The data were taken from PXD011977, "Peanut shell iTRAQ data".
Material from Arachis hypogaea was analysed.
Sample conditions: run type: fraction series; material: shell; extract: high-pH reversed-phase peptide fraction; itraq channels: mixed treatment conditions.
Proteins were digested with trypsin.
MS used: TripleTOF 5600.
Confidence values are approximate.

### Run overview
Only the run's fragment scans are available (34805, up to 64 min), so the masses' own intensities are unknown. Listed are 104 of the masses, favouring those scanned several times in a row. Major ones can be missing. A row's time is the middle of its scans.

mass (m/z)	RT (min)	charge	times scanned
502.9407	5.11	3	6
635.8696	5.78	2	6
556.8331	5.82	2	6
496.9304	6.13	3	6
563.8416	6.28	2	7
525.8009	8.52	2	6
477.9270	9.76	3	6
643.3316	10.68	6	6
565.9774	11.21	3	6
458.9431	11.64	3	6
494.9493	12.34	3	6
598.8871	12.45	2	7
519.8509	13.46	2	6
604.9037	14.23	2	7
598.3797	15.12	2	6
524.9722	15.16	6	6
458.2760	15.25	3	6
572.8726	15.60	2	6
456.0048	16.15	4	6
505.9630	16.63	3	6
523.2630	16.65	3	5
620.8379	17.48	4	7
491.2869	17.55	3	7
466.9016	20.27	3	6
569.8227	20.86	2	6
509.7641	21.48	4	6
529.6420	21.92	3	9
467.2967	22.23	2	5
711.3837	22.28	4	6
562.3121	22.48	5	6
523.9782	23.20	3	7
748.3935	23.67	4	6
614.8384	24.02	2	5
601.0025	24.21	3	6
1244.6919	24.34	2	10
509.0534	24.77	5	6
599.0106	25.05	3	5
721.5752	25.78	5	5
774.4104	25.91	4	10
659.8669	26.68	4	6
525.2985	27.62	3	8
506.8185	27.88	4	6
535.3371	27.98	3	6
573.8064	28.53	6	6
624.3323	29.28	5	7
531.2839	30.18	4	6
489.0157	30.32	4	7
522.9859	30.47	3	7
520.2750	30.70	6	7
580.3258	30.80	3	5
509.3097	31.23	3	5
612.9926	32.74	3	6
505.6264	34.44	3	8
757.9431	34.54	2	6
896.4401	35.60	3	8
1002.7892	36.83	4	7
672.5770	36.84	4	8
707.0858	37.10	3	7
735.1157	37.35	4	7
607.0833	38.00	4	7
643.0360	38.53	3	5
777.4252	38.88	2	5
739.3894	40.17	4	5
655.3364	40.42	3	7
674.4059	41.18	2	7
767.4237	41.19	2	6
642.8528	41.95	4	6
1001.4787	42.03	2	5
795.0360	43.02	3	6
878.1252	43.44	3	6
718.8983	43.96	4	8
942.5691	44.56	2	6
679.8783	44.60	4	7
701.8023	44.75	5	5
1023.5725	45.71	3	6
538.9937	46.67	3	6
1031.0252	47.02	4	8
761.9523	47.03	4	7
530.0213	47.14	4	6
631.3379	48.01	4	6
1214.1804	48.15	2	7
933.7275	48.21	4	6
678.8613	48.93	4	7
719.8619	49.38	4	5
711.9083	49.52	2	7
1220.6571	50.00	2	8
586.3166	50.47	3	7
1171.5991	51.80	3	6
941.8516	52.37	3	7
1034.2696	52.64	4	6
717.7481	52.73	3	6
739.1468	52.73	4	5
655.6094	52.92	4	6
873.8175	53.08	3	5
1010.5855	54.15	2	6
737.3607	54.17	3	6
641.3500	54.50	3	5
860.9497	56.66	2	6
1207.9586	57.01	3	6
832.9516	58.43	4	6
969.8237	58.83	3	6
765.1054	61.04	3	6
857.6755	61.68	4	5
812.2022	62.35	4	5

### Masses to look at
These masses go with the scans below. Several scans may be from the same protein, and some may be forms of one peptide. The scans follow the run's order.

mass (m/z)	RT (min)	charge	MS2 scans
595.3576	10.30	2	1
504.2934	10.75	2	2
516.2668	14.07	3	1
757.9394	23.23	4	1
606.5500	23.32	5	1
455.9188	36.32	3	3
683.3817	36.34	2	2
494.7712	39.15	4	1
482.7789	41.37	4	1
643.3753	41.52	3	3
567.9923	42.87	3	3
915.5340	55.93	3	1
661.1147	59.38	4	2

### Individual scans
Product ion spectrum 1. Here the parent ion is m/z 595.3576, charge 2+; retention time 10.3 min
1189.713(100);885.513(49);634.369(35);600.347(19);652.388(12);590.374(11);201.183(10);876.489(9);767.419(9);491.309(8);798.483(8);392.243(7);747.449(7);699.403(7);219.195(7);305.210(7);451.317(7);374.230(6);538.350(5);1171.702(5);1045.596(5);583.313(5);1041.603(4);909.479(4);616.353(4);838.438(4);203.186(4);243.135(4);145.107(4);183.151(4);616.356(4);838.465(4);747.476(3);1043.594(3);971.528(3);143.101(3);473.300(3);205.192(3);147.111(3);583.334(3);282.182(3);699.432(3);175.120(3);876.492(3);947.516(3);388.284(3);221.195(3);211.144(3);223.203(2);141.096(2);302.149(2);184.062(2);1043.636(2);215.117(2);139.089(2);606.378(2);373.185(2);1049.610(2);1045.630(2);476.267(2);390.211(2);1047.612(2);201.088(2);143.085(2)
Explained peaks: y1 +R (175.120) | y4 +ASG (390.211) | y6 +PI (600.347) | y7 +V (699.403) | y8 +V (798.483) | b1 +[+304.2054]-S (392.243) | b2 +V (491.309) | b3 +V (590.374) | y2-NH3 (215.117) | y3-NH3 (302.149) | y4-NH3 (373.185) | y6-NH3 (583.313) | b2-H2O (473.300) | precursor (1189.713) | whole tag (305.210)
Best hit: [+304.2054]-SVVPIASGR [confident, 99%]
Protein: Peptidase A1 domain-containing protein (Ahy_B08g090003, A0A444XZC8)

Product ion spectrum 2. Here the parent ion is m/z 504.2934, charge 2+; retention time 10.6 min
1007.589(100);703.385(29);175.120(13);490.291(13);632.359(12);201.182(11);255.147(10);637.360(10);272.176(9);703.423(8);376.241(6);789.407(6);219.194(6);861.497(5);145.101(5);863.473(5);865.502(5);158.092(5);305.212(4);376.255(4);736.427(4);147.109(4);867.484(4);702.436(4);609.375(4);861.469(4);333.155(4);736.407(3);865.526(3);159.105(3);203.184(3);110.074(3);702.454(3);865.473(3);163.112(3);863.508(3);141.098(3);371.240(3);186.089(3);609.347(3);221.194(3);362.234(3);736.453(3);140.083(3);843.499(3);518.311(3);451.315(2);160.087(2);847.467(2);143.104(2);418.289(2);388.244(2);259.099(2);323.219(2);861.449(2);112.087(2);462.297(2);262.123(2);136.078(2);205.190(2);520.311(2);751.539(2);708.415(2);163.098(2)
Explained peaks: y1 +R (175.120) | y2 +P (272.176) | y3 +V (371.240) | y4 +F (518.311) | b1 +[+304.2054]-G (362.234) | b3 +AG (490.291) | b4 +F (637.360) | b5 +V (736.427) | y1-NH3 (158.092) | y2-NH3 (255.147) | a3 (462.297) | precursor (1007.589) | immonium R-NH3 (112.087) | whole tag (305.212)
Best hit: [+304.2054]-GAGFVPR [confident, 98%]
Protein: Cysteine synthase (Ahy_A03g011429, A0A445DQT8)

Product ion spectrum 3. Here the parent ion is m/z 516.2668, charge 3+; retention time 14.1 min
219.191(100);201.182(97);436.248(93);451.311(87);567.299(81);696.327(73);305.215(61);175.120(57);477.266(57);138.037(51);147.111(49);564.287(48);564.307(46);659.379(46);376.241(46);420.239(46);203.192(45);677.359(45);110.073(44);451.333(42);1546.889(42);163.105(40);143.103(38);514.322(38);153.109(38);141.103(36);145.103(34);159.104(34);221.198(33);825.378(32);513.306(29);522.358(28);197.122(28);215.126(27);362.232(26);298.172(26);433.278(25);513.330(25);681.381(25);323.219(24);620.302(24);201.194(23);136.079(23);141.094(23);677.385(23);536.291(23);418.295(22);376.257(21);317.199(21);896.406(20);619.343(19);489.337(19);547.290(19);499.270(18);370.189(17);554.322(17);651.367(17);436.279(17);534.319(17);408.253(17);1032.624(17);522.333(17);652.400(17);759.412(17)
Explained peaks: y1 +K[+304.2054] (451.311) | y2 +A (522.358) | b1 +[+304.2054]-M (436.248) | b2 +M (567.299) | b3 +E (696.327) | b4 +E (825.378) | b5 +A (896.406) | y3-H2O²⁺ (317.199) | a1 (408.253)
Best hit: [+304.2054]-MMEEAEAK[+304.2054] [probable, 90%]
Protein: DUF1682 family protein (Ahy_B04g069257, A0A444ZCB5)

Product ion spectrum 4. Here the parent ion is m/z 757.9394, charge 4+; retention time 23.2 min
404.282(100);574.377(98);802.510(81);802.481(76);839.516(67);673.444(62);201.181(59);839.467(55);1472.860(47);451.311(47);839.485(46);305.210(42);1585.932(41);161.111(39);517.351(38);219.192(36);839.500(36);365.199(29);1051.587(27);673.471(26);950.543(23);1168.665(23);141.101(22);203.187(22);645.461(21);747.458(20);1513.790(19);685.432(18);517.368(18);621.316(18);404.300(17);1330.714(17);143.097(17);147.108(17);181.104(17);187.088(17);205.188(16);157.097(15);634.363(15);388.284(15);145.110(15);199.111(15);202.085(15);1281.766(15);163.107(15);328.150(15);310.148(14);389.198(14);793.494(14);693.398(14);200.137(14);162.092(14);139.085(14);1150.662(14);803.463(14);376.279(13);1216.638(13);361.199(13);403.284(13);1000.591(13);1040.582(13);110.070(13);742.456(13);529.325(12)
Explained peaks: y1 +K[+304.2054] (451.311) | y3 +PH (685.432) | y4 +G (742.456) | y5 +P (839.500) | y9 (1472.860) | y10 +L (1585.932) | y10²⁺ (793.494) | y10³⁺ (529.325) | b1 +[+304.2054]-V (404.282) | b2 +I (517.368) | b3 +G (574.377) | b4 +V (673.444) | b5 +E (802.510) | b7 +PT (1000.591) | b10 +ESN (1330.714) | a1 (376.279) | a4 (645.461) | int EPT (328.150) | immonium H (110.070) | whole tag (305.210)
Best hit: [+304.2054]-VIGVEPTESNILSGGK[+304.2054]PGPHK[+304.2054] [confident, 99%]
Protein: Cysteine synthase (Ahy_A03g011429, A0A445DQT8)

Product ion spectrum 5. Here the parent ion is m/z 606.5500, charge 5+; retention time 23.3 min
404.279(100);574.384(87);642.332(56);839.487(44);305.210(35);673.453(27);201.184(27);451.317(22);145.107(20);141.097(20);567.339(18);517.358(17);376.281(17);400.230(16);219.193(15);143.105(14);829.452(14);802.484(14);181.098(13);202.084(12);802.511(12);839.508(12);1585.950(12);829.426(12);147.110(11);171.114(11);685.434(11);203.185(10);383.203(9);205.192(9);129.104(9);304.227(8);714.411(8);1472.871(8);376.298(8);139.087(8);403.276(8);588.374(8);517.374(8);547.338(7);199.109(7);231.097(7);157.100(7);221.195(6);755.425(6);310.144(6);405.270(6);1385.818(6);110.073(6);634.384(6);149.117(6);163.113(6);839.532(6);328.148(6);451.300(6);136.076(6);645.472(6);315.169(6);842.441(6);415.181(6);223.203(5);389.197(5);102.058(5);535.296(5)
Same neutral mass as scan 4, at another charge and at about the same time. Recurring here: that scan's b2, b3, b4, y1, y3, y5, y9 and y10.
Explained peaks: y1 +K[+304.2054] (451.317) | y2 +H (588.374) | y3 +P (685.434) | y5 +PG (839.508) | y9 (1472.871) | y10 +L (1585.950) | b1 +[+304.2054]-V (404.279) | b2 +I (517.358) | b3 +G (574.384) | b4 +V (673.453) | a1 (376.281) | int EPT (328.148) | int PTES (415.181) | int SGGK[+304.2054] (634.384) | immonium H (110.073) | whole tag (305.210)
Best hit: [+304.2054]-VIGVEPTESNILSGGK[+304.2054]PGPHK[+304.2054] [confident, 99%]
Protein: Cysteine synthase (Ahy_A03g011429, A0A445DQT8)
Likely interfering peptide: [+304.2054]-VYFDM[+15.9949]SIGGQPAGR, 3+, precursor 606.64. Ions: y4 (400.230) | b2 (567.339) | y7 (642.332) | b3 (714.411) | y9 (842.441)

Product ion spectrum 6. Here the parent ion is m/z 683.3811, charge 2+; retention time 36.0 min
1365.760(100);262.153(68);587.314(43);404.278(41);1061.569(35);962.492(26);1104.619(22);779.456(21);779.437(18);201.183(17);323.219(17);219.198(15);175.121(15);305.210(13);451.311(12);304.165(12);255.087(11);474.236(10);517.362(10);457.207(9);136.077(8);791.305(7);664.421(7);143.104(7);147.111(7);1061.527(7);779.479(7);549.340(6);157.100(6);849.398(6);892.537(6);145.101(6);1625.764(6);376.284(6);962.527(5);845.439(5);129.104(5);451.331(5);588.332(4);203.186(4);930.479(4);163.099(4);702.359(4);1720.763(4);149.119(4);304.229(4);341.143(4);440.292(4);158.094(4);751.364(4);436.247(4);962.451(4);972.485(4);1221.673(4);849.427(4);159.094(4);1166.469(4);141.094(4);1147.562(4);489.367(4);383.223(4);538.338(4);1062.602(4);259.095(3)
Explained peaks: y1 +R (175.121) | y2 +S (262.153) | y4 +PN[+0.9840] (474.236) | y5 +I (587.314) | y7 +FD (849.398) | y8 +L (962.492) | b1 +[+304.2054]-V (404.278) | b2 +L (517.362) | b3 +F (664.421) | b4 +D (779.456) | b5 +I (892.537) | b7 +PN[+0.9840] (1104.619) | y1-NH3 (158.094) | y4-NH3 (457.207) | a1 (376.284) | a2 (489.367) | precursor (1365.760) | whole tag (305.210)
Best hit: [+304.2054]-VLFDIPN[+0.9840]SR [confident, 99%]
Protein: a variant or close relative of Peptidase A1 domain-containing protein (Ahy_B08g090003, A0A444XZC8)

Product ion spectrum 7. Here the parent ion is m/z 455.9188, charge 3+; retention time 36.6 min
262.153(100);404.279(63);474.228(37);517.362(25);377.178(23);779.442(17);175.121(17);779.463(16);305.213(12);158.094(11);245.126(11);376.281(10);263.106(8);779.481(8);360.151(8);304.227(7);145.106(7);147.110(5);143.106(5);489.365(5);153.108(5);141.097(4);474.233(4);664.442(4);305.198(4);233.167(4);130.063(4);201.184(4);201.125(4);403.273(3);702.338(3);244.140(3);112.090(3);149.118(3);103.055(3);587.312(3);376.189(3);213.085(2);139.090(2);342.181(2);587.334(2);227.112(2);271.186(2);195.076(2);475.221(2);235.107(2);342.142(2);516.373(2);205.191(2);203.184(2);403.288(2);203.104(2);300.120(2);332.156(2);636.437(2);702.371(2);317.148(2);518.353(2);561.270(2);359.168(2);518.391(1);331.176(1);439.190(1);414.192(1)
The same neutral mass as scan 6, at another charge. Recurring here: that scan's b1, b2, b4, y1, y2, y4 and y5.
Explained peaks: y1 +R (175.121) | y2 +S (262.153) | y3 +N[+0.9840] (377.178) | y4 +P (474.233) | y5 +I (587.312) | y6 +D (702.338) | b1 +[+304.2054]-V (404.279) | b2 +L (517.362) | b3 +F (664.442) | b4 +D (779.463) | y1-NH3 (158.094) | y2-H2O (244.140) | y2-NH3 (245.126) | y3-H2O (359.168) | y3-NH3 (360.151) | a1 (376.281) | a2 (489.365) | a3 (636.437) | int PN[+0.9840] (213.085) | int FD-CO (235.107) | int FD (263.106) | int PN[+0.9840]S (300.120) | int LFD (376.189) | whole tag (305.213)
Best hit: [+304.2054]-VLFDIPN[+0.9840]SR [confident, 99%]
Protein: a variant or close relative of Peptidase A1 domain-containing protein (Ahy_B08g090003, A0A444XZC8)

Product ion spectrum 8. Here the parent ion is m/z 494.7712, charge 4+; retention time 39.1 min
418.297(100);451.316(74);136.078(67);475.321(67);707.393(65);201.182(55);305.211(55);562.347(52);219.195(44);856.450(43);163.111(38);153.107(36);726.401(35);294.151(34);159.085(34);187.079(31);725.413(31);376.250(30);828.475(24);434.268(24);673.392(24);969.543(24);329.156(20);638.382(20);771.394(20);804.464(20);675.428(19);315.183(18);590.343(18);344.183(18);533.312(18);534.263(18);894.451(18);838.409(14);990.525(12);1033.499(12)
Explained peaks: y1 +K[+304.2054] (451.316) | b1 +[+304.2054]-I (418.297) | b2 +G (475.321) | b3 +Y (638.382) | b4 +S (725.413) | b5 +M (856.450) | b6 +I (969.543) | y2-NH3 (562.347) | y6-NH3 (990.525) | y11-NH3²⁺ (771.394) | b4-H2O (707.393) | immonium Y (136.078) | whole tag (305.211)
Best hit: [+304.2054]-IGYSMILDAEQK[+304.2054] [confident, 99%]
Protein: Cysteine synthase (Ahy_A03g011429, A0A445DQT8)

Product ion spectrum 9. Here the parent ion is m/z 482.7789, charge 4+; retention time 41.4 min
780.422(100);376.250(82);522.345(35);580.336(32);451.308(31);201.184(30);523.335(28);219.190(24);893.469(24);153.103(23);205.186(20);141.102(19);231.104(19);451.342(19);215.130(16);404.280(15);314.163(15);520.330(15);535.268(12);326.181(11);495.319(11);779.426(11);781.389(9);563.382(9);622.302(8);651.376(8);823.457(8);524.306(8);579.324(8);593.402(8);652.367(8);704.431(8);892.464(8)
Explained peaks: y2 +AK[+304.2054] (522.345) | y3 +A (593.402) | b1 +[+304.2054]-A (376.250) | b3 +FG (580.336) | b4 +A (651.376) | b5 +E (780.422) | y4-H2O (704.431) | a2 (495.319)
Best hit: [+304.2054]-AFGAELVLTEAAK[+304.2054] [confident, 98%]
Protein: Cysteine synthase (Ahy_A03g011429, A0A445DQT8)

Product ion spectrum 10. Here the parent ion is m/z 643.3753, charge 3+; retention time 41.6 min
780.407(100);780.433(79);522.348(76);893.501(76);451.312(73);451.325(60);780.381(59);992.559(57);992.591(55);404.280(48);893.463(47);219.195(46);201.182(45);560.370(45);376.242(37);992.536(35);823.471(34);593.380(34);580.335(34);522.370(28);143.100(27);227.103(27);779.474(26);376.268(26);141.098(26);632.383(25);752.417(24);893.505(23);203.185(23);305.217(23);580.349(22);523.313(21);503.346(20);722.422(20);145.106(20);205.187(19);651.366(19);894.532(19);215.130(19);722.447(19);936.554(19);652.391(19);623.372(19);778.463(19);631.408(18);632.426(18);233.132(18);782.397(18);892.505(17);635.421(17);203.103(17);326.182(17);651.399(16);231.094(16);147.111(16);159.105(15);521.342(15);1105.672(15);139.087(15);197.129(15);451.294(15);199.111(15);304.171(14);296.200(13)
Same neutral mass as scan 9, in a different charge state and at about the same time. Shared peaks include scan 9's b1, b3, b4, b5 and y2.
Explained peaks: y1 +K[+304.2054] (451.312) | y2 +A (522.348) | y3 +A (593.380) | y4 +E (722.422) | y5 +T (823.471) | y6 +L (936.554) | b1 +[+304.2054]-A (376.242) | b2 +F (523.313) | b3 +G (580.335) | b4 +A (651.366) | b5 +E (780.407) | b6 +L (893.505) | b7 +V (992.559) | a4 (623.372) | a5 (752.417)
Best hit: [+304.2054]-AFGAELVLTEAAK[+304.2054] [confident, 99%]
Protein: Cysteine synthase (Ahy_A03g011429, A0A445DQT8)

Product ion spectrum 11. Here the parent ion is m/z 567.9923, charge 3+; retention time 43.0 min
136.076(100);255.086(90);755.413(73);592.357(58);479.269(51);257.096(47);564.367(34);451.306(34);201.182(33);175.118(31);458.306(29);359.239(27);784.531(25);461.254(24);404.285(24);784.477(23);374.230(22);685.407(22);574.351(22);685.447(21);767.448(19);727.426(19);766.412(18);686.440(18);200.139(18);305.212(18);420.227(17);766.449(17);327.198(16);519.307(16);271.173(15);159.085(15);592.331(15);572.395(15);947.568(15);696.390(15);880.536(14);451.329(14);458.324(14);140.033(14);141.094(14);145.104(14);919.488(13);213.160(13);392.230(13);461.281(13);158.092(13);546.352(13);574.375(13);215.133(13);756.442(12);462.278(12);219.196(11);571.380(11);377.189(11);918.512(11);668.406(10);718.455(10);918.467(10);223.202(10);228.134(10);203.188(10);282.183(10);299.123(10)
Explained peaks: y1 +R (175.118) | y3 +AI (359.239) | y4 +V (458.306) | y6 +NL (685.447) | y8 +YV (947.568) | b2 +[+304.2054]-SS (479.269) | b3 +L (592.357) | b4 +Y (755.413) | y1-NH3 (158.092) | y2-NH3 (271.173) | y6-NH3 (668.406) | b3-H2O (574.351) | a3 (564.367) | a4 (727.426) | immonium Y (136.076) | whole tag (305.212)
Best hit: [+304.2054]-SSLYYVNLVAIR [confident, 99%]
Protein: Peptidase A1 domain-containing protein (Ahy_B08g090003, A0A444XZC8)

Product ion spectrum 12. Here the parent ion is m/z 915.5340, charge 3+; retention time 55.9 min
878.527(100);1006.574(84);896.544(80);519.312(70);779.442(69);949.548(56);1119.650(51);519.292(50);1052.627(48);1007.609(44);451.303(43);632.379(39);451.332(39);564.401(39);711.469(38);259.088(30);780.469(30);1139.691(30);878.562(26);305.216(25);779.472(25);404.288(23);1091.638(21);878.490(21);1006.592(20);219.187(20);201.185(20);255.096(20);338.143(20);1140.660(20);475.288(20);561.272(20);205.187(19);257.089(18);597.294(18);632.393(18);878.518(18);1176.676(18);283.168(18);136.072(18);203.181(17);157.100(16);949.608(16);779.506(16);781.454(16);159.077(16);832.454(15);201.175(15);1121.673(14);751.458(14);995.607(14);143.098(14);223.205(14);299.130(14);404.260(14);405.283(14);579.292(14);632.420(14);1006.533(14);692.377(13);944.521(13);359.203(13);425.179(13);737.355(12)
Explained peaks: y2 +LK[+304.2054] (564.401) | y3 +F (711.469) | y5 +GQ (896.544) | y6 +V (995.607) | y7 +G (1052.627) | y8 +S (1139.691) | b1 +[+304.2054]-V (404.288) | b2 +D (519.312) | b3 +I (632.393) | b4 +F (779.472) | b5 +V (878.527) | b6 +A (949.548) | b7 +G (1006.592) | b8 +I (1119.650) | b9 +G (1176.676) | y8-H2O (1121.673)
Best hit: [+304.2054]-VDIFVAGIGTGGTISGVGQFLK[+304.2054] [confident, 99%]
Protein: Cysteine synthase (Ahy_A03g011429, A0A445DQT8)

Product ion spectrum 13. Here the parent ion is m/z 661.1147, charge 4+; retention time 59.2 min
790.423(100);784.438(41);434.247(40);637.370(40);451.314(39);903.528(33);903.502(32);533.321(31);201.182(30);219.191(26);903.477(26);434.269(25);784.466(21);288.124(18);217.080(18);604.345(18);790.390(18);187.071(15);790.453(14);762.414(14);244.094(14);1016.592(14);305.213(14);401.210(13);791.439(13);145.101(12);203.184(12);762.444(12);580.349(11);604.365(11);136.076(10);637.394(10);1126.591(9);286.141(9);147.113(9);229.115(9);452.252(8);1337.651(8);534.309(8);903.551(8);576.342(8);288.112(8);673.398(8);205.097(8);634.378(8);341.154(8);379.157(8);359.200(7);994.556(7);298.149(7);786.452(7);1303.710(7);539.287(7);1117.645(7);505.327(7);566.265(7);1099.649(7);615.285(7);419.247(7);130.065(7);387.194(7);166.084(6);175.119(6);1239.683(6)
Explained peaks: y1 +K[+304.2054] (451.314) | y3 +GE (637.394) | y4 +F (784.438) | y7 +DQV (1126.591) | y8 +I (1239.683) | b1 +[+304.2054]-E (434.247) | b2 +V (533.321) | b3 +A (604.365) | b5 +GE (790.423) | b6 +L (903.502) | b7 +I (1016.592) | b8 +T (1117.645) | b10 +DA (1303.710) | y6-NH3 (994.556) | b8-H2O (1099.649) | a2 (505.327) | whole tag (305.213)
Best hit: [+304.2054]-EVAGELITDAVIDQVFGEK[+304.2054] [confident, 99%]
Protein: DUF1682 family protein (Ahy_B04g069257, A0A444ZCB5)

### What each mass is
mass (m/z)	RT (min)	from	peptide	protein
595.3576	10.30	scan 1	[+304.2054]-SVVPIASGR	Peptidase A1 domain-containing protein (A0A444XZC8)
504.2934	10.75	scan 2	[+304.2054]-GAGFVPR	Cysteine synthase (A0A445DQT8)
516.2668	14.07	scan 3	[+304.2054]-MMEEAEAK[+304.2054]	DUF1682 family protein (A0A444ZCB5)
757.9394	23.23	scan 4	[+304.2054]-VIGVEPTESNILSGGK[+304.2054]PGPHK[+304.2054]	Cysteine synthase (A0A445DQT8)
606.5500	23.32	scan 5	[+304.2054]-VIGVEPTESNILSGGK[+304.2054]PGPHK[+304.2054]	Cysteine synthase (A0A445DQT8)
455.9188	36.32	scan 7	[+304.2054]-VLFDIPN[+0.9840]SR	a variant or close relative of Peptidase A1 domain-containing protein (A0A444XZC8)
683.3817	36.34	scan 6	[+304.2054]-VLFDIPN[+0.9840]SR	a variant or close relative of Peptidase A1 domain-containing protein (A0A444XZC8)
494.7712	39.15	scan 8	[+304.2054]-IGYSMILDAEQK[+304.2054]	Cysteine synthase (A0A445DQT8)
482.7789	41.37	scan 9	[+304.2054]-AFGAELVLTEAAK[+304.2054]	Cysteine synthase (A0A445DQT8)
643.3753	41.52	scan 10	[+304.2054]-AFGAELVLTEAAK[+304.2054]	Cysteine synthase (A0A445DQT8)
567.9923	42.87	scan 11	[+304.2054]-SSLYYVNLVAIR	Peptidase A1 domain-containing protein (A0A444XZC8)
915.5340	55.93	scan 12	[+304.2054]-VDIFVAGIGTGGTISGVGQFLK[+304.2054]	Cysteine synthase (A0A445DQT8)
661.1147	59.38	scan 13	[+304.2054]-EVAGELITDAVIDQVFGEK[+304.2054]	DUF1682 family protein (A0A444ZCB5)

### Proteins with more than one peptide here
- Scans 1, 6, 7 and 11: 3 peptides of Peptidase A1 domain-containing protein (Ahy_B08g090003, A0A444XZC8) or of its close relatives.
- Scans 2, 4, 5, 8, 9, 10 and 12: 5 peptides of Cysteine synthase (Ahy_A03g011429, A0A445DQT8). These scans cover residues 135-146, 197-209, 259-280, 288-308 and 313-319 of its 408 residues.
- Scans 3 and 13: 2 peptides of DUF1682 family protein (Ahy_B04g069257, A0A444ZCB5). These scans cover residues 318-336 and 437-444 of its 475 residues.